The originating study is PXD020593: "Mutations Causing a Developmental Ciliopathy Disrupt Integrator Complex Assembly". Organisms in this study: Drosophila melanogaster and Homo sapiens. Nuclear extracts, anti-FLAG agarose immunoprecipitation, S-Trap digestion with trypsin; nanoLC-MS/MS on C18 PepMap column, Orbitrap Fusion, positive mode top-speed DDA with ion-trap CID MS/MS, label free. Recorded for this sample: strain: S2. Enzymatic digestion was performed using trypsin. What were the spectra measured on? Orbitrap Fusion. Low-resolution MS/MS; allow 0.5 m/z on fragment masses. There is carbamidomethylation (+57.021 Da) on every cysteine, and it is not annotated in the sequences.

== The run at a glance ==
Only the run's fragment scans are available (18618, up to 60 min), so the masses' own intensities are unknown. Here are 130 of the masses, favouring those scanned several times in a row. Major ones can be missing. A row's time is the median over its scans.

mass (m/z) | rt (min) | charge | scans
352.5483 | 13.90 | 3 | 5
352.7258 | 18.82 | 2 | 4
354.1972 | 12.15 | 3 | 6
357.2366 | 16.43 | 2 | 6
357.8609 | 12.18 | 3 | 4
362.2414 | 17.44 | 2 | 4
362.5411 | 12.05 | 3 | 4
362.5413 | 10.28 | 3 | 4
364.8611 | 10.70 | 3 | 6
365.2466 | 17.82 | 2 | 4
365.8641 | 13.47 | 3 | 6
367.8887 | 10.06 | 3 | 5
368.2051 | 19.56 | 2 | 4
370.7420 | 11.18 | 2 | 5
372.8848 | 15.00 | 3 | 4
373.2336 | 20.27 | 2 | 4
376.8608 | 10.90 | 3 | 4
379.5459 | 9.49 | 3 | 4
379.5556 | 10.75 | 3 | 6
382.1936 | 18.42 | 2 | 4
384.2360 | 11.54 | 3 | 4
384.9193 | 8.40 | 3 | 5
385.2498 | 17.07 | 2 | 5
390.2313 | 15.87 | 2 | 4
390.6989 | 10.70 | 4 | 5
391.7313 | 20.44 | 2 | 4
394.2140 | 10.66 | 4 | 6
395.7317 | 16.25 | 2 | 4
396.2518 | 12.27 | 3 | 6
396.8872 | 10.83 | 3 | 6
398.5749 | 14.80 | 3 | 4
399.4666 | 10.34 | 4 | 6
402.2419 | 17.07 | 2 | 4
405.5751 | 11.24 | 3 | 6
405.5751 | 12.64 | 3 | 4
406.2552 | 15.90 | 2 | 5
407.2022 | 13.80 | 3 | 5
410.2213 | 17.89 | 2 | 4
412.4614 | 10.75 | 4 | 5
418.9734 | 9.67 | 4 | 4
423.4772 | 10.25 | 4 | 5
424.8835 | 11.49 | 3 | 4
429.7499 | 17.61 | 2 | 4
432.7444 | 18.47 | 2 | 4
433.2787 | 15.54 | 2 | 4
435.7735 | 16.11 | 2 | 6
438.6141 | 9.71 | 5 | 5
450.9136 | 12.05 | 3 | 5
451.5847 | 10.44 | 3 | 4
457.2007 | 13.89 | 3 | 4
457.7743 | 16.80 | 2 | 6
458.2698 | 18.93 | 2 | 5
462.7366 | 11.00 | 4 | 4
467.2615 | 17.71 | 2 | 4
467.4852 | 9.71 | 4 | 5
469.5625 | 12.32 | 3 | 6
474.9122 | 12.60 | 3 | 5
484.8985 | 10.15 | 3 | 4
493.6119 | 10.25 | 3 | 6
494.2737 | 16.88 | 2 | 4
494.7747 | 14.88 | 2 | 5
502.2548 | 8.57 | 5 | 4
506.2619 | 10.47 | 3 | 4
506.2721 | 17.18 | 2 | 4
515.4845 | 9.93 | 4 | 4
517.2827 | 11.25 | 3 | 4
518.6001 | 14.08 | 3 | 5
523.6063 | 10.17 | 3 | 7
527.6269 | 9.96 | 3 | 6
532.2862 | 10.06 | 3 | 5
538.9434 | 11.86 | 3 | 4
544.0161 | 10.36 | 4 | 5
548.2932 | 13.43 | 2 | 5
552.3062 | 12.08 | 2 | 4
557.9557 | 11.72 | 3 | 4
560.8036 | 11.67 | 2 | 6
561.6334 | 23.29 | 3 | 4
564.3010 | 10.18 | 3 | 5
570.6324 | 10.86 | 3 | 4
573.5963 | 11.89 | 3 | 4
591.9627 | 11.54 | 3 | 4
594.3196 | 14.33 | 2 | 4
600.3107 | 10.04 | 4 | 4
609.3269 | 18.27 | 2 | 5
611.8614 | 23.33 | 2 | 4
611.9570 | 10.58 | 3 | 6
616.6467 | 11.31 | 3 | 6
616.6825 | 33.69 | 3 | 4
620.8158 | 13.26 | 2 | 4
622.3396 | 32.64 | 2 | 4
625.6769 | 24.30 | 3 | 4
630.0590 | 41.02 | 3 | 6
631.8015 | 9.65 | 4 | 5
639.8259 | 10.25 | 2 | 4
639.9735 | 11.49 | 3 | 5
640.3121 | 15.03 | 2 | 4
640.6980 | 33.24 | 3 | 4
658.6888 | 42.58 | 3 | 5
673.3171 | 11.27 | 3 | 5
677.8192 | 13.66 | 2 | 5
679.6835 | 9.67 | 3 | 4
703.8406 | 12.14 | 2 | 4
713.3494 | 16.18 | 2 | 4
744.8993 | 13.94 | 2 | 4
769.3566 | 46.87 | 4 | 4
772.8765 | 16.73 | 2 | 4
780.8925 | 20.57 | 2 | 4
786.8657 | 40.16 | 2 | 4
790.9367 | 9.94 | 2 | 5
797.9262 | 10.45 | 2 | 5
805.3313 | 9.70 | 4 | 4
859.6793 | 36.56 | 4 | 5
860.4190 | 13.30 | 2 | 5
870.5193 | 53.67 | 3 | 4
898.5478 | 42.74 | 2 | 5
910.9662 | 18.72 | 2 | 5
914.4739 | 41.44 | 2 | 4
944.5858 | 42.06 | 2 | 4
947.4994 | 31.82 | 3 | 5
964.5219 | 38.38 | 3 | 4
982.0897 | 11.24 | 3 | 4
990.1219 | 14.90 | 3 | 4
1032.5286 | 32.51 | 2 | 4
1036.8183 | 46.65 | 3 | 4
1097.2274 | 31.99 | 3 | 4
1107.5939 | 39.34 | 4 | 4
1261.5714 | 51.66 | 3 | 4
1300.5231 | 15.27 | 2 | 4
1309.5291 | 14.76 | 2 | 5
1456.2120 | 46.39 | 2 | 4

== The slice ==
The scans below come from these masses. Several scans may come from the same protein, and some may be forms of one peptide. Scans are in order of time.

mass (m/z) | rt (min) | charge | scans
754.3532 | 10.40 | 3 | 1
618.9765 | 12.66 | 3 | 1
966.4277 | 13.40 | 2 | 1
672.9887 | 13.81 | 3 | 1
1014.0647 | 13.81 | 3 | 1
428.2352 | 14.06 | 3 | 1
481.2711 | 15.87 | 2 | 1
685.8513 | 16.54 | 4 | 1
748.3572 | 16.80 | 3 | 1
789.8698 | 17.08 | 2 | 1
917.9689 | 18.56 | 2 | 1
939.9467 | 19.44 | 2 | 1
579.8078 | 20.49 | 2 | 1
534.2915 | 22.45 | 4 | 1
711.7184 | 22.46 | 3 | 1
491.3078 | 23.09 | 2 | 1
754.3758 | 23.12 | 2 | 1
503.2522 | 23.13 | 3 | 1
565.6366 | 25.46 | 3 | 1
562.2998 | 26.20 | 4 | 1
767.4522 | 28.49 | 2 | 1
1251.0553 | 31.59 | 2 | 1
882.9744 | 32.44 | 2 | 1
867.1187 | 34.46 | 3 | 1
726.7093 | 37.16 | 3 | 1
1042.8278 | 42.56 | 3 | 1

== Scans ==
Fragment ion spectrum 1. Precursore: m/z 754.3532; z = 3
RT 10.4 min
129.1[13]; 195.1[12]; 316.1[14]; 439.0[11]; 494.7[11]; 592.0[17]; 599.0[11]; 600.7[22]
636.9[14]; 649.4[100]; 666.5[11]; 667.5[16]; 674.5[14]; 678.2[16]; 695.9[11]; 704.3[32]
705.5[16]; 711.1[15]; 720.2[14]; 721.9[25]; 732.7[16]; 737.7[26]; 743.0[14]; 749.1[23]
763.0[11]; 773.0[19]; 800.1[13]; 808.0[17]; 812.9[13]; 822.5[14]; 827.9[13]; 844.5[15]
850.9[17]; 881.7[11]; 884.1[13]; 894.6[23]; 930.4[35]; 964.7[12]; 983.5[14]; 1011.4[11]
Identified fragments: 316.1 [b4], 600.7 [y11 2+ or b19 3+], 649.4 [y12 2+ or y19 3+], 667.5 [b21 3+], 704.3 [y13-H2O 2+], 732.7 [b16 2+], 850.9 [y16 2+], 894.6 [y17 2+], 930.4 [y18 2+]
Potential peptides: {"GGNSSASSGMQPPPAHQHASLSR": "90%"}
From: Kismet, isoform C (kis, B7Z002)

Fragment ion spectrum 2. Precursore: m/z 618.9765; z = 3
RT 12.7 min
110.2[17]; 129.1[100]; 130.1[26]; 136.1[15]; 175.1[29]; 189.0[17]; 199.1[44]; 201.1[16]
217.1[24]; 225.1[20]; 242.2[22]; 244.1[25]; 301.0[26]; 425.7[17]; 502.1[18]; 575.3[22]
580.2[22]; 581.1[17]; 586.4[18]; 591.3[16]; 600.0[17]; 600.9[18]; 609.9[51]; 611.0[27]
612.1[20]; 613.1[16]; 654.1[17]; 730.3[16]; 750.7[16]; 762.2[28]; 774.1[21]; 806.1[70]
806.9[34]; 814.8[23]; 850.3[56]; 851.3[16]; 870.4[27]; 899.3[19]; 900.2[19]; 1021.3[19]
Identified fragments: -
Potential peptides: none found

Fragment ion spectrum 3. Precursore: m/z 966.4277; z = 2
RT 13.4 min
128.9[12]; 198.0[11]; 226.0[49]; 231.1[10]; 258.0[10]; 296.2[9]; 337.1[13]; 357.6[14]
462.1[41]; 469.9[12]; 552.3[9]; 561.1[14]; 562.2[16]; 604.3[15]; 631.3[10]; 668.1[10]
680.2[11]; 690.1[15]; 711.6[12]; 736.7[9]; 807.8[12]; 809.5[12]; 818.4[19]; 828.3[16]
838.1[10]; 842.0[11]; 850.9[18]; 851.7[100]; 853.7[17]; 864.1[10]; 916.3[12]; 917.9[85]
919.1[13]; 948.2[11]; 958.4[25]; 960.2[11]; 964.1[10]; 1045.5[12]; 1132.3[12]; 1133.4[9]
Identified fragments: 128.9 [y1-H2O], 258.0 [y2-H2O], 462.1 [y4], 561.1 [y5], 631.3 [y12 2+], 690.1 [y6], 818.4 [y7], 851.7 [y17 2+], 1132.3 [y11], 1133.4 [y11 13C]
Potential peptides: {"TEPQSGAEGDAAQEVGEEK": "99%"}
From: Kismet, isoform C (kis, B7Z002)

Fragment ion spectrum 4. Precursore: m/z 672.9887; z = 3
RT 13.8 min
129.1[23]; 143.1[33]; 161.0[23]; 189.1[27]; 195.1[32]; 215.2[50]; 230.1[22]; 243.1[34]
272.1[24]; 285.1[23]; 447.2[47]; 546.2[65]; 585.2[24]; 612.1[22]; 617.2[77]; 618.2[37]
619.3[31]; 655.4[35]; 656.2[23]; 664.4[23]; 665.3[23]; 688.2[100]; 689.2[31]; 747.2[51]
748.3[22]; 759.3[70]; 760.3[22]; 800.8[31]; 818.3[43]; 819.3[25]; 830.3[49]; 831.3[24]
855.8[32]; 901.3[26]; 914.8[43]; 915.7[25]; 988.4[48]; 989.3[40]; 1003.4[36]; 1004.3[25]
Identified fragments: 161.0 [a2], 189.1 [b2], 272.1 [b3-H2O], 447.2 [y4], 546.2 [y5], 585.2 [b11-H2O 2+], 617.2 [y6], 618.2 [y6 13C], 688.2 [y7], 689.2 [y7 13C], 759.3 [y8], 760.3 [y8 13C], 800.8 [y16 2+], 830.3 [y9], 831.3 [y9 13C], 901.3 [y10], 914.8 [y18 2+], 988.4 [y11]
Potential peptides: {"STTQCSNHLSAAAAAVNASR": "99%"}
From: Wee1-like protein kinase (Wee1, P54350)

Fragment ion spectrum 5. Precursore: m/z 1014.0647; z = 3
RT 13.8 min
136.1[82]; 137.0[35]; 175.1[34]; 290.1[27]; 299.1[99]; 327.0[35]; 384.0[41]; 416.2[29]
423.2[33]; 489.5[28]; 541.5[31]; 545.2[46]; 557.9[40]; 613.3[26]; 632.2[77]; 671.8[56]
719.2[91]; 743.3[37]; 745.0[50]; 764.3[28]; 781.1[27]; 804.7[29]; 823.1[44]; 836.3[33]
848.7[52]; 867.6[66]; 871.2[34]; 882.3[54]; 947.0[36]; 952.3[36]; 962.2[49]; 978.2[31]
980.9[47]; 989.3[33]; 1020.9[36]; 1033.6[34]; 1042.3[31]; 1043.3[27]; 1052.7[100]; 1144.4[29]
Identified fragments: 175.1 [y1], 299.1 [a2 or y3-H2O], 327.0 [b2], 384.0 [b3], 545.2 [y7], 632.2 [y8], 719.2 [y9], 764.3 [b14 2+], 804.7 [b15-NH3 2+ or b15-H2O 2+], 882.3 [y10], 1042.3 [y11]
Potential peptides: {"YYGSGGEQSEHSEDVDEECYSSGGGGAAR": "90%"}
From: LP18708p (nocte, Q9W2U7)

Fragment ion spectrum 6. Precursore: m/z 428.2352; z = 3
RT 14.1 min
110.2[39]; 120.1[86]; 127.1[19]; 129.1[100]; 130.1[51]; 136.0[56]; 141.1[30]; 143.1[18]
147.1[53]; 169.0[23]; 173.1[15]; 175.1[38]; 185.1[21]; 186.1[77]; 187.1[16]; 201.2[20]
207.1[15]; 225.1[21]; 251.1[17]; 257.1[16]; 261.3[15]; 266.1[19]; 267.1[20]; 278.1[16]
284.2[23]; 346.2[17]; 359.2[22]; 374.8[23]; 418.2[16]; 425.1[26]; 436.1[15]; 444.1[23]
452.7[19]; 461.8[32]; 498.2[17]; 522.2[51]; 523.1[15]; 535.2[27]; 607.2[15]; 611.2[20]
Identified fragments: 110.2 [immonium H], 120.1 [immonium F], 129.1 [y1-H2O], 147.1 [y1], 186.1 [a2], 266.1 [y2-H2O], 284.2 [y2], 374.8 [y6 2+], 418.2 [y7 2+], 461.8 [y8 2+], 498.2 [y4], 535.2 [b5 or y9 2+], 611.2 [y5]
Potential peptides: {"NVFSSHLTIHK": "99%"}
From: Phosphatidylinositol 5-phosphate 4-kinase, isoform A (PIP4K, Q8SXX1)

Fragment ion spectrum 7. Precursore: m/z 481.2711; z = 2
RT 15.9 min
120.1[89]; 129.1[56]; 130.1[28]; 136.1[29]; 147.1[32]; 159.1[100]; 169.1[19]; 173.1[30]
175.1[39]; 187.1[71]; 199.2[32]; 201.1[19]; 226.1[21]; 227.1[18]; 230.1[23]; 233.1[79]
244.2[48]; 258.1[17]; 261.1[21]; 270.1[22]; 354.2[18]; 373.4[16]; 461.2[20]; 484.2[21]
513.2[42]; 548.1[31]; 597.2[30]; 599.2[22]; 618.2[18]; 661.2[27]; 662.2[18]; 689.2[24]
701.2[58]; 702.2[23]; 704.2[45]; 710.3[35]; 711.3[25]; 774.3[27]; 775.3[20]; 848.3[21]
Identified fragments: 120.1 [immonium F], 129.1 [y1-H2O], 147.1 [y1], 226.1 [y2-H2O], 233.1 [a2], 244.2 [y2], 261.1 [b2], 513.2 [y5], 599.2 [b6-H2O], 701.2 [y7], 702.2 [y7 13C], 848.3 [y8]
Potential peptides: {"LFSTPATPK": "99%"}
From: Wee1-like protein kinase (Wee1, P54350)

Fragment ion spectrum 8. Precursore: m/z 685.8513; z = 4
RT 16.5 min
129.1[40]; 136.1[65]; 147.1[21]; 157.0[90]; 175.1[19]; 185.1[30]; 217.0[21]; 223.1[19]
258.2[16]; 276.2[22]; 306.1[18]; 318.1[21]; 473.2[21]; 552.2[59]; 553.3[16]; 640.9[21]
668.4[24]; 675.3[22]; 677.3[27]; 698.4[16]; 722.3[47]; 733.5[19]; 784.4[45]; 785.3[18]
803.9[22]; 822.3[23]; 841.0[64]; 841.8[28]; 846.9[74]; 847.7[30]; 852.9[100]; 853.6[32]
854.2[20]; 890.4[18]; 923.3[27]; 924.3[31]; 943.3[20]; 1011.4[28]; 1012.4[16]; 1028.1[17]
Identified fragments: 129.1 [y1-H2O], 147.1 [y1], 157.0 [a2], 185.1 [b2], 258.2 [y2-H2O], 276.2 [y2], 640.9 [y11 2+], 668.4 [b6-H2O], 675.3 [b19 3+], 698.4 [y12 2+], 784.4 [y14 2+], 841.0 [y15 2+], 852.9 [y23 3+], 943.3 [b9-H2O], 1028.1 [y19 2+]
Potential peptides: {"AIEEDKSSTVLTADHAKEPETVLEK": "99%"}
From: Kismet, isoform C (kis, B7Z002)

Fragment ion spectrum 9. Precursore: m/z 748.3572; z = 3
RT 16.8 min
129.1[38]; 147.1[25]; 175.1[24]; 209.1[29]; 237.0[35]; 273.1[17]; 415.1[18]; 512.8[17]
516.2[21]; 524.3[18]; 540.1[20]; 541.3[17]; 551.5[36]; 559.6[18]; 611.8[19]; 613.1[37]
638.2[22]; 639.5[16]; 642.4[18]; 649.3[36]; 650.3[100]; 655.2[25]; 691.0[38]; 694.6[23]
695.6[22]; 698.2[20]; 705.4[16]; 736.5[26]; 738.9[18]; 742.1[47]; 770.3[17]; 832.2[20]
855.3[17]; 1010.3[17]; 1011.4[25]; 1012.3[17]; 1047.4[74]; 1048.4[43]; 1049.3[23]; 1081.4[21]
Identified fragments: 129.1 [a1], 175.1 [y1], 524.3 [b9 2+], 540.1 [y4], 559.6 [b10 2+], 638.2 [y5-NH3], 655.2 [y5], 742.1 [precursor-H2O 3+], 832.2 [b7], 1011.4 [y8], 1012.3 [y8 13C], 1047.4 [b9], 1048.4 [b9 13C]
Potential peptides: {"RIAFDDNTNALNQNDDHIR picked at isotope +1": "60%", "RIAFDDNTNALNQN[Deamidated]DDHIR": "10%", "other": "30%"}
Either deamidation, or the instrument picked a heavier isotope.
From: Ced-12 (Ced-12, Q9VKB2), if the peptide is right

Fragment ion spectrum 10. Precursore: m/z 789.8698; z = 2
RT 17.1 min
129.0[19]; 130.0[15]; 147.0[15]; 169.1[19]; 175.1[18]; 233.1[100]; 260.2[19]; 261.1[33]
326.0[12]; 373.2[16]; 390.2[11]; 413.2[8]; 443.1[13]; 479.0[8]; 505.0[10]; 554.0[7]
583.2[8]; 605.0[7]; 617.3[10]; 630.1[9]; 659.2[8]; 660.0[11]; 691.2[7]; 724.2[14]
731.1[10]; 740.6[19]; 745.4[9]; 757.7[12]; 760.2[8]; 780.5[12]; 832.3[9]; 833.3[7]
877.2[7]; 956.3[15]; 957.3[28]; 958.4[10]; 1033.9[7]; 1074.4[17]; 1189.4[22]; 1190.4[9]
Identified fragments: 129.0 [y1-H2O], 147.0 [y1], 233.1 [a2], 260.2 [y2], 261.1 [b2], 373.2 [y3], 390.2 [b3], 505.0 [b4], 617.3 [y5], 660.0 [y12 2+], 731.1 [y6], 832.3 [y7], 1074.4 [y10], 1189.4 [y11], 1190.4 [y11 13C]
Potential peptides: {"M[Oxidation]IEDGGQTNEDILK": "99%"}
From: Ced-12 (Ced-12, Q9VKB2)

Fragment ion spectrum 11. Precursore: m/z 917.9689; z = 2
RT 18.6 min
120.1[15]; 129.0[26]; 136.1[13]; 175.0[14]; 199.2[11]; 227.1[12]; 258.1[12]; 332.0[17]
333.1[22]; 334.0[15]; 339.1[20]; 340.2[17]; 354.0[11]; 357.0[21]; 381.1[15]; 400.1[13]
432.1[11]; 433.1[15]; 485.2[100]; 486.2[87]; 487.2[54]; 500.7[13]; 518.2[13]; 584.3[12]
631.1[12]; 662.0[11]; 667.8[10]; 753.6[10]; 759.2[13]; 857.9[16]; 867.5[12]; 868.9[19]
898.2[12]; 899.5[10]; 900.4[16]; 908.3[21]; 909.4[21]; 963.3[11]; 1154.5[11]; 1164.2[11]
Identified fragments: 129.0 [y1-H2O], 136.1 [immonium Y], 199.2 [a2], 227.1 [b2], 332.0 [y3], 381.1 [b4-H2O], 518.2 [y5], 584.3 [b7], 631.1 [y6], 759.2 [y7], 1164.2 [y10]
Potential peptides: {"LLTAAGGSNQYQIDAGQK": "90%"}
From: N-acetyltransferase eco (eco, Q9VS50)

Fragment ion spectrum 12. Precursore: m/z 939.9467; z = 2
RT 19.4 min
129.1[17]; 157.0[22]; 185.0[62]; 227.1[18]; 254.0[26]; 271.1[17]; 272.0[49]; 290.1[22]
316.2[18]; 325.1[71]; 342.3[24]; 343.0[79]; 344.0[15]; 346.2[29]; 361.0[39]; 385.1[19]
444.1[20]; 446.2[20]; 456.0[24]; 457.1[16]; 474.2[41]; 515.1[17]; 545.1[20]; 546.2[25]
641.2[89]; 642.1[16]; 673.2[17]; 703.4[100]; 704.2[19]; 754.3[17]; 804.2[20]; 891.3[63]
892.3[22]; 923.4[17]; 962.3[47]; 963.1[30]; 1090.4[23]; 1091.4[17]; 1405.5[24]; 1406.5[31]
Identified fragments: 157.0 [a2], 185.0 [b2], 316.2 [b3], 346.2 [y3], 385.1 [b4-H2O], 446.2 [a5], 456.0 [b5-H2O or y4-H2O], 474.2 [y4], 545.1 [y5], 673.2 [y6], 703.4 [y13 2+], 804.2 [y7], 891.3 [y8], 892.3 [y8 13C], 962.3 [y9], 963.1 [y9 13C], 1090.4 [y10], 1091.4 [y10 13C], 1405.5 [y13 or b14]
Potential peptides: {"IAMSAPSMQASMQAQAQK": "99%"}
From: High mobility group protein DSP1 (Dsp1, Q24537)

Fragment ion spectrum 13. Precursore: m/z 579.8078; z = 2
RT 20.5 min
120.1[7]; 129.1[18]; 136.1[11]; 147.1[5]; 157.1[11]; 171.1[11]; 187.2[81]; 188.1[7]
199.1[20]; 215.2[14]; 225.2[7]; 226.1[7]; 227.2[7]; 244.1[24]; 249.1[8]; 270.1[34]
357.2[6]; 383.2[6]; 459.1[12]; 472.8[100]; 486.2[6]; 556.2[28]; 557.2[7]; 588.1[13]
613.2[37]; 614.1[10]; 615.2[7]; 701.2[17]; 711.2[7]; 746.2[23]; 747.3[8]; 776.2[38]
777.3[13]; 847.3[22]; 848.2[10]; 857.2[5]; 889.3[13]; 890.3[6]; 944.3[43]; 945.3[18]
Identified fragments: 147.1 [y1], 187.2 [a2], 215.2 [b2], 227.2 [y2-NH3], 244.1 [y2], 357.2 [y3], 472.8 [y8 2+], 486.2 [y4], 746.2 [y6], 747.3 [y6 13C], 847.3 [y7], 848.2 [y7 13C], 944.3 [y8], 945.3 [y8 13C]
Potential peptides: {"TIPTMEELPK": "99%"}
From: Ced-12 (Ced-12, Q9VKB2)

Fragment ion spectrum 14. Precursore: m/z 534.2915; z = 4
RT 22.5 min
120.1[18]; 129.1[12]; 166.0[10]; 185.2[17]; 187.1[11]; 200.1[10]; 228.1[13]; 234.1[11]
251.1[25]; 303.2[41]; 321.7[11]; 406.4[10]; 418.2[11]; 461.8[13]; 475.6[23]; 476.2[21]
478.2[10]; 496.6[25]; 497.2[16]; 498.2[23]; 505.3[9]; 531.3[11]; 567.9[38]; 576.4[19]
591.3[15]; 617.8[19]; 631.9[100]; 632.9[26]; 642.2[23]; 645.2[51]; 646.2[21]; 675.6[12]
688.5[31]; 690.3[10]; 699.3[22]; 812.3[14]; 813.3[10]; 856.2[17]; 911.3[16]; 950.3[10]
Identified fragments: 185.2 [b2], 303.2 [y2], 418.2 [y3], 497.2 [b13 3+], 531.3 [y4], 567.9 [b10 2+], 631.9 [b11 2+], 645.2 [y5], 646.2 [y5 13C], 688.5 [b12 2+]
Potential peptides: {"IAVEREDHIAQLINLDQR picked at isotope +1": "99%"}
From: Ced-12 (Ced-12, Q9VKB2)

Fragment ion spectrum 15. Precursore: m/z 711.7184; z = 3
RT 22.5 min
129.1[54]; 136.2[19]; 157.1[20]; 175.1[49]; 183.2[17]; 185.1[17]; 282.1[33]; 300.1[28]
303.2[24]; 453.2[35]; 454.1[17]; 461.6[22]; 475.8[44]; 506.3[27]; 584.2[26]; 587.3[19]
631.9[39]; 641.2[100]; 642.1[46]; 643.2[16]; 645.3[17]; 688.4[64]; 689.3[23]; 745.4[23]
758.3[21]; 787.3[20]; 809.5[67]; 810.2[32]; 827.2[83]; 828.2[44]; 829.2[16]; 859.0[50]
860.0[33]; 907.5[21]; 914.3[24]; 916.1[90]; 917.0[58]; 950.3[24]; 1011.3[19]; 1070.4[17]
Identified fragments: 157.1 [a2 or y1-H2O], 175.1 [y1], 185.1 [b2], 303.2 [y2], 475.8 [b8 2+], 631.9 [b11 2+], 645.3 [y5], 688.4 [b12 2+], 745.4 [b13 2+], 758.3 [y6], 907.5 [b16-NH3 2+ or b16-H2O 2+], 916.1 [b16 2+], 950.3 [b8], 1070.4 [y9]
Potential peptides: {"IAVEREDHIAQLINLDQR": "90%"}
From: Ced-12 (Ced-12, Q9VKB2)

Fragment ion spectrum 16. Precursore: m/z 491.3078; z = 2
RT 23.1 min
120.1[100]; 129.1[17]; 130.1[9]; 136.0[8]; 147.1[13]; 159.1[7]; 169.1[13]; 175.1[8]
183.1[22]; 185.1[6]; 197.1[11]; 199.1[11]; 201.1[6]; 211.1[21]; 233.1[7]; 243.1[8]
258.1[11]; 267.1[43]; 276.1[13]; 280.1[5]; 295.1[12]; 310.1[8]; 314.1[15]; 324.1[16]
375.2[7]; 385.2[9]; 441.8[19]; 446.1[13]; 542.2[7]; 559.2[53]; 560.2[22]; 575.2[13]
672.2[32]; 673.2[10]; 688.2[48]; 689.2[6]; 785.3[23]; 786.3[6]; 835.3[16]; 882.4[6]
Identified fragments: 169.1 [a2], 175.1 [y1], 197.1 [b2], 280.1 [y5 2+], 310.1 [b3], 375.2 [y3], 441.8 [y8 2+], 542.2 [y5-NH3], 559.2 [y5], 560.2 [y5 13C], 672.2 [y6], 673.2 [y6 13C], 785.3 [y7], 786.3 [y7 13C], 882.4 [y8]
Potential peptides: {"VPILPSLSR": "99%"}
From: Wee1-like protein kinase (Wee1, P54350)

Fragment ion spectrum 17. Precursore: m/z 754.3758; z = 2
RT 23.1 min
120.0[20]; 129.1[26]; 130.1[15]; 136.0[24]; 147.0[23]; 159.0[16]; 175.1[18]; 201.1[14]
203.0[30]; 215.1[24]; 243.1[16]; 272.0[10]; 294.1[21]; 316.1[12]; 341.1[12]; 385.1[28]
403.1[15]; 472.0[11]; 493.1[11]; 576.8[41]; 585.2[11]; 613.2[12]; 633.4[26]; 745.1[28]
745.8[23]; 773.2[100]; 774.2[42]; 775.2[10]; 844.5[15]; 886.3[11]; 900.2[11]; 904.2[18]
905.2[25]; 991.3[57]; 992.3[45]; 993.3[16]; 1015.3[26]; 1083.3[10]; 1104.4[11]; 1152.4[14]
Identified fragments: 120.0 [immonium F], 129.1 [y1-H2O], 136.0 [immonium Y], 147.0 [y1], 215.1 [a2], 243.1 [b2], 294.1 [y2], 493.1 [b4], 576.8 [y9 2+], 633.4 [y10 2+], 745.1 [precursor-H2O 2+], 886.3 [y7], 900.2 [b7], 1015.3 [y8], 1083.3 [b9-H2O], 1152.4 [y9]
Potential peptides: {"EILHEDYSNLFK": "99%"}
From: Wee1-like protein kinase (Wee1, P54350)

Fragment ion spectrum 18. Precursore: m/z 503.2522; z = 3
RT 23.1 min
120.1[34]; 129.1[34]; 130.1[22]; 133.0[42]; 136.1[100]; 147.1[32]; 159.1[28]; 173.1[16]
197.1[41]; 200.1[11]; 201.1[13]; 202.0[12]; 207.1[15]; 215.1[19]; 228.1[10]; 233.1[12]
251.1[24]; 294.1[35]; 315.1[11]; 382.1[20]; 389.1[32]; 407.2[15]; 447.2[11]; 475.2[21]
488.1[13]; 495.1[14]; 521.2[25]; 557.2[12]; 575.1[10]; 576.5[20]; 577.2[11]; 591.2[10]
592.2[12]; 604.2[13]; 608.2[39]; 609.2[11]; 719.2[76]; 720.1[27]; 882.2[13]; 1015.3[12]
Same neutral mass as scan 17, at another charge and at about the same time. The peaks in common include scan 17's y1, y2, y8 and y9 2+.
Identified fragments: 120.1 [immonium F], 129.1 [y1-H2O], 136.1 [immonium Y], 147.1 [y1], 215.1 [a2], 294.1 [y2], 389.1 [y3-H2O], 407.2 [y3], 475.2 [b4-H2O], 521.2 [y4], 576.5 [y9 2+], 591.2 [y5-NH3], 604.2 [b5-H2O], 608.2 [y5], 609.2 [y5 13C], 1015.3 [y8]
Potential peptides: {"EILHEDYSNLFK": "99%"}
From: Wee1-like protein kinase (Wee1, P54350)

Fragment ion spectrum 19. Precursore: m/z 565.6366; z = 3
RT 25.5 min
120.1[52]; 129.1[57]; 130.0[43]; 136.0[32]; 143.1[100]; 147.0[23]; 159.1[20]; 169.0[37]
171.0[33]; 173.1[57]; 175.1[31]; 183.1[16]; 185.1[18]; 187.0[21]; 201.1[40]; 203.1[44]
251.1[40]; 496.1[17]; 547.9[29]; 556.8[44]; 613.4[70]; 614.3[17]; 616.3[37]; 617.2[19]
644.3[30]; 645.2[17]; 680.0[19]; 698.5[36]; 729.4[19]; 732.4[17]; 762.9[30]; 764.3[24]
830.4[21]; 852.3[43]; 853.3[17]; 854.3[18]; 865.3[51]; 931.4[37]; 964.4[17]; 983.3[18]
Identified fragments: 129.1 [y1-H2O], 143.1 [a2], 147.0 [y1], 171.0 [b2], 547.9 [y9-H2O 2+], 556.8 [y9 2+], 613.4 [y10 2+], 698.5 [y12 2+], 762.9 [y13 2+], 854.3 [y7], 983.3 [y8]
Potential peptides: {"GLEGIIEEIEKEHAK": "99%"}
From: Kismet, isoform C (kis, B7Z002)

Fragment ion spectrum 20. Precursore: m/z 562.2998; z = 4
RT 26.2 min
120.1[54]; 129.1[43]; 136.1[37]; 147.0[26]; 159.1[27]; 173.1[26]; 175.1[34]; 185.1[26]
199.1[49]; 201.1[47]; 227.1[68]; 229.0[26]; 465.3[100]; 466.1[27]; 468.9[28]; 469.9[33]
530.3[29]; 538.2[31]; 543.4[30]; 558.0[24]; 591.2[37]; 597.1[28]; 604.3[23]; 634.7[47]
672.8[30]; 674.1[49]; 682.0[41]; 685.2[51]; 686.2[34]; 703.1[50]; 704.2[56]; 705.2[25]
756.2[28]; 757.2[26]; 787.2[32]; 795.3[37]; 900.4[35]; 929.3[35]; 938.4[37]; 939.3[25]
Identified fragments: 129.1 [b2], 173.1 [b4 2+], 175.1 [y1], 468.9 [y12 3+], 469.9 [y8 2+], 530.3 [y14 3+], 558.0 [precursor-H2O 4+], 591.2 [y5], 597.1 [y16 3+], 634.7 [y11 2+ or y17 3+], 703.1 [y12 2+ or b14 2+], 704.2 [y6], 705.2 [y6 13C], 795.3 [y14 2+], 938.4 [y8], 939.3 [y8 13C]
Potential peptides: {"GATDLSIALHESIPHLSSLER": "99%"}
From: Kismet, isoform C (kis, B7Z002)

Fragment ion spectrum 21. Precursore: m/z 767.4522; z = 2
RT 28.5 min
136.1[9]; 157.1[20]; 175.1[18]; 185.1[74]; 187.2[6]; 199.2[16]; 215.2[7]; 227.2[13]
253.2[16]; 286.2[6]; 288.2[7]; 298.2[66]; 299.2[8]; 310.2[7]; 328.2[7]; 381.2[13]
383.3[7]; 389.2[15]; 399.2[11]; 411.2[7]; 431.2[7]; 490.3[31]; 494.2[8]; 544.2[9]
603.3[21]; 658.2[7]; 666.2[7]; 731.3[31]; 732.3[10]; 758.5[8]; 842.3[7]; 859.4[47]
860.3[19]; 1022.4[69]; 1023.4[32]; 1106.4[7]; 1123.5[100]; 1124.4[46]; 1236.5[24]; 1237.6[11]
Identified fragments: 136.1 [immonium Y], 157.1 [a2 or y1-H2O], 175.1 [y1], 185.1 [b2], 288.2 [y2], 298.2 [b3], 383.3 [a4], 389.2 [y3], 411.2 [b4], 490.3 [y4], 494.2 [b5-H2O], 603.3 [y5], 658.2 [b6-NH3], 666.2 [y11-H2O 2+], 731.3 [y6], 732.3 [y6 13C], 758.5 [precursor-H2O 2+], 842.3 [y7-NH3], 859.4 [y7], 860.3 [y7 13C], 1022.4 [y8], 1023.4 [y8 13C], 1106.4 [y9-NH3], 1123.5 [y9], 1124.4 [y9 13C], 1236.5 [y10], 1237.6 [y10 13C]
Potential peptides: {"IALLTYQQITTLR": "99%"}
From: Ced-12 (Ced-12, Q9VKB2)

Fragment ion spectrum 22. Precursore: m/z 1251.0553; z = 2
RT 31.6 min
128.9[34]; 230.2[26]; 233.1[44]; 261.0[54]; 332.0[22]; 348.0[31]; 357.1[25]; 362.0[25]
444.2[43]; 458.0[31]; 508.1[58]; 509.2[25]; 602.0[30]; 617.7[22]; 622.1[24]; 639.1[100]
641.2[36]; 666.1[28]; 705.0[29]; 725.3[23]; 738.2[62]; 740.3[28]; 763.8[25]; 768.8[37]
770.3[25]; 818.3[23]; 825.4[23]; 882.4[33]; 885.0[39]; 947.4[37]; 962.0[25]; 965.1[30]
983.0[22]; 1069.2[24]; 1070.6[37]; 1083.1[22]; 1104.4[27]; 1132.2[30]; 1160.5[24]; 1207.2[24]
Identified fragments: 128.9 [y1-H2O], 233.1 [a2], 261.0 [y2 or b2], 348.0 [y3], 362.0 [b3], 508.1 [y4], 509.2 [y4 13C], 622.1 [y5-NH3], 639.1 [y5], 705.0 [y12 2+], 738.2 [y6], 1070.6 [y19 2+], 1160.5 [y21-H2O 2+]
Potential peptides: {"YPTNCGESALSNLENIVMCSNK": "90%"}
From: Ced-12 (Ced-12, Q9VKB2)

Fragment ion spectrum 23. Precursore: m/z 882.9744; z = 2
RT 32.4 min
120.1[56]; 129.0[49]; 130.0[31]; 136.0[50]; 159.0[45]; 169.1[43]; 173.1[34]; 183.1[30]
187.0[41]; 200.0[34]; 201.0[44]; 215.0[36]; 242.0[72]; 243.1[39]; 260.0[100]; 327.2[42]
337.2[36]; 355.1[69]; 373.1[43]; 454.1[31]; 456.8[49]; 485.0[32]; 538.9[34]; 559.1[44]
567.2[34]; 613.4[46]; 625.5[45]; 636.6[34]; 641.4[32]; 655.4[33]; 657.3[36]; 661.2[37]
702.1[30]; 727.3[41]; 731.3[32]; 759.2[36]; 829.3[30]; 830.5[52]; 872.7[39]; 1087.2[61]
Identified fragments: 120.1 [immonium F], 129.0 [y1-H2O], 159.0 [b2], 242.0 [b3-H2O or y2-H2O], 260.0 [y2 or b3], 355.1 [b4-H2O or y3-H2O], 373.1 [b4 or y3], 559.1 [y5], 759.2 [y7], 830.5 [y8], 1087.2 [y10]
Potential peptides: {"SATIFSAEQATVDAILK": "90%"}
From: N-acetyltransferase eco (eco, Q9VS50)

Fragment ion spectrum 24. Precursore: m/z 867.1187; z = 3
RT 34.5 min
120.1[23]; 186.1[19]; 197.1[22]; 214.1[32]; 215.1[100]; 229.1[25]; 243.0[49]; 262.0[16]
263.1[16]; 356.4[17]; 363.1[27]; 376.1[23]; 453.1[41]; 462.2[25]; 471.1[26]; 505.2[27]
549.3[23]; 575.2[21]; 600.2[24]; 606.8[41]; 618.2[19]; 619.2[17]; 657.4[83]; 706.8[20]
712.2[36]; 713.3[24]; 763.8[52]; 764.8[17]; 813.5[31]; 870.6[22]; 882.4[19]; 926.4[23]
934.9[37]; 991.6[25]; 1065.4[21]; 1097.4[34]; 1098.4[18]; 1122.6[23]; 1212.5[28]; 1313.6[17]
Identified fragments: 120.1 [immonium F], 215.1 [a2], 243.0 [b2], 262.0 [y2], 363.1 [y3], 453.1 [b4-H2O], 462.2 [y4], 471.1 [b4], 549.3 [y11 2+], 575.2 [y5], 600.2 [b5-H2O], 606.8 [y12 2+], 618.2 [b5], 657.4 [y13 2+], 706.8 [y14 2+], 712.2 [y6], 763.8 [y15 2+], 813.5 [y16 2+], 870.6 [y17 2+], 882.4 [y8], 926.4 [y18-NH3 2+ or y18-H2O 2+], 934.9 [y18 2+], 991.6 [y19 2+], 1065.4 [y20 2+], 1097.4 [y11], 1098.4 [y11 13C], 1122.6 [y21 2+], 1212.5 [y12], 1313.6 [y13]
Potential peptides: {"EILDFLENVNVTN[Deamidated]GSAGIHLVTSR": "98%"}
From: Glorund, isoform D (glo, A0ACD4DAT6)

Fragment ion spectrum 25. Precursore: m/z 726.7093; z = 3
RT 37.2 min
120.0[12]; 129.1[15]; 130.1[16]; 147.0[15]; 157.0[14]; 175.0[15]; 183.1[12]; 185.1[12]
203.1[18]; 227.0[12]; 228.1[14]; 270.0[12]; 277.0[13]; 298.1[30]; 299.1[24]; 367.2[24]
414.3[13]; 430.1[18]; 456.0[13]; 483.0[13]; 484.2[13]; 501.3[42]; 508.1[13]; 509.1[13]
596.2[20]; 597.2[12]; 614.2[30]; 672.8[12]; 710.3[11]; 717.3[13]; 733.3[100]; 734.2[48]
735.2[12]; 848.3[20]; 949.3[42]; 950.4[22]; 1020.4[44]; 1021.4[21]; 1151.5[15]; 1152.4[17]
Identified fragments: 120.0 [immonium F], 129.1 [y1-H2O], 130.1 [y1-NH3], 147.0 [y1], 175.0 [a2], 185.1 [b2-H2O], 203.1 [b2], 298.1 [b3-H2O], 367.2 [y6 2+], 430.1 [b4], 483.0 [b5-H2O], 484.2 [b5-NH3], 501.3 [b5], 508.1 [y4], 596.2 [b6-H2O], 614.2 [b6], 710.3 [b7-NH3], 717.3 [y13-H2O 2+], 733.3 [y6], 734.2 [y6 13C], 848.3 [y7], 949.3 [y8], 950.4 [y8 13C], 1020.4 [y9], 1021.4 [y9 13C], 1151.5 [y10]
Potential peptides: {"DSLNALLAQTMATDPQTFLK": "99%"}
From: Kismet, isoform C (kis, B7Z002)

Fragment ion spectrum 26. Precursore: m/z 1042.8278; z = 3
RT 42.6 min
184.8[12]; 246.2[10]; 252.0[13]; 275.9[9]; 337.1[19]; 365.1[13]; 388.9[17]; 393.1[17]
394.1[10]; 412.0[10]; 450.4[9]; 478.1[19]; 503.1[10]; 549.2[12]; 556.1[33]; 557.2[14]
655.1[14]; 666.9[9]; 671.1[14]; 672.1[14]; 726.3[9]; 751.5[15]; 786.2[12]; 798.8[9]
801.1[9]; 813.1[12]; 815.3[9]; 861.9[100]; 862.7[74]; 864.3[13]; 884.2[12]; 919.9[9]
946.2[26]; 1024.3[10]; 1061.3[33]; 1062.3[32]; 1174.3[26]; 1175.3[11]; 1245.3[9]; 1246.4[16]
Identified fragments: 252.0 [b4 2+], 275.9 [b2], 388.9 [b3], 393.1 [y3], 503.1 [b4], 556.1 [y4], 557.2 [y4 13C], 655.1 [y5], 671.1 [b6], 751.5 [b13 2+], 786.2 [y6], 813.1 [y14 2+], 861.9 [y15 2+], 946.2 [y7], 1024.3 [b19-H2O 2+ or y18-H2O 2+], 1061.3 [y8 or b9], 1174.3 [y9 or b10], 1245.3 [y10]
Potential peptides: {"CDINPAQDFIETPPGILALDCMVYFAR": "99%"}
From: Ced-12 (Ced-12, Q9VKB2)

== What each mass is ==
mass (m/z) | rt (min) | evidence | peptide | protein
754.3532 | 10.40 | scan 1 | GGNSSASSGMQPPPAHQHASLSR | kis
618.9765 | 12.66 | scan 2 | unknown | -
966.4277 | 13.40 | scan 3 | TEPQSGAEGDAAQEVGEEK | kis
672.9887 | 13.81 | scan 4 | STTQCSNHLSAAAAAVNASR | Wee1
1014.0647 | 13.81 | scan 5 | YYGSGGEQSEHSEDVDEECYSSGGGGAAR | nocte
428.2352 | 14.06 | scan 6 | NVFSSHLTIHK | PIP4K
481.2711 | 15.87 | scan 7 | LFSTPATPK | Wee1
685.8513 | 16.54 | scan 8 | AIEEDKSSTVLTADHAKEPETVLEK | kis
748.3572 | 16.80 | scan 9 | RIAFDDNTNALNQNDDHIR picked at isotope +1 (uncertain) | Ced-12, if the peptide is right
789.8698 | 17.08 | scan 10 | M[Oxidation]IEDGGQTNEDILK | Ced-12
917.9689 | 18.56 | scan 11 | LLTAAGGSNQYQIDAGQK | eco
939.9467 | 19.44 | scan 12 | IAMSAPSMQASMQAQAQK | Dsp1
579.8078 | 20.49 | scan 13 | TIPTMEELPK | Ced-12
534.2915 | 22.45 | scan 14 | IAVEREDHIAQLINLDQR picked at isotope +1 | Ced-12
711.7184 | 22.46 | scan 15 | IAVEREDHIAQLINLDQR | Ced-12
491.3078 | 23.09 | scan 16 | VPILPSLSR | Wee1
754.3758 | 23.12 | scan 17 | EILHEDYSNLFK | Wee1
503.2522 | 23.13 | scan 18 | EILHEDYSNLFK | Wee1
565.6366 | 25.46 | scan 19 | GLEGIIEEIEKEHAK | kis
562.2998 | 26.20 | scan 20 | GATDLSIALHESIPHLSSLER | kis
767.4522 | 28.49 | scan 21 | IALLTYQQITTLR | Ced-12
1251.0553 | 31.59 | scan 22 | YPTNCGESALSNLENIVMCSNK | Ced-12
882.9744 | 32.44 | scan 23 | SATIFSAEQATVDAILK | eco
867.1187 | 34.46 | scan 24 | EILDFLENVNVTN[Deamidated]GSAGIHLVTSR | glo
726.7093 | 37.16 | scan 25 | DSLNALLAQTMATDPQTFLK | kis
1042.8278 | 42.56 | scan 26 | CDINPAQDFIETPPGILALDCMVYFAR | Ced-12

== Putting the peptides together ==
- Scans 1, 3, 8, 19, 20 and 25: 6 peptides of Kismet, isoform C (kis, B7Z002). These scans cover residues 1574-1592, 1774-1798, 3518-3532, 4001-4021, 4188-4210 and 4428-4447 of its 5517 residues.
- Scans 4, 7, 16, 17 and 18: 4 peptides of Wee1-like protein kinase (Wee1, P54350). These scans cover residues 98-106, 112-131, 435-446 and 480-488 of its 609 residues.
- Scans 10, 13, 14, 15, 21, 22 and 26: 6 peptides of Ced-12 (Ced-12, Q9VKB2). These scans cover residues 16-33, 139-152, 190-211, 361-387, 504-516 and 596-605 of its 724 residues. Scan 9 may belong here too.
- Scans 11 and 23: 2 peptides of N-acetyltransferase eco (eco, Q9VS50). These scans cover residues 636-652 and 830-847 of its 1052 residues.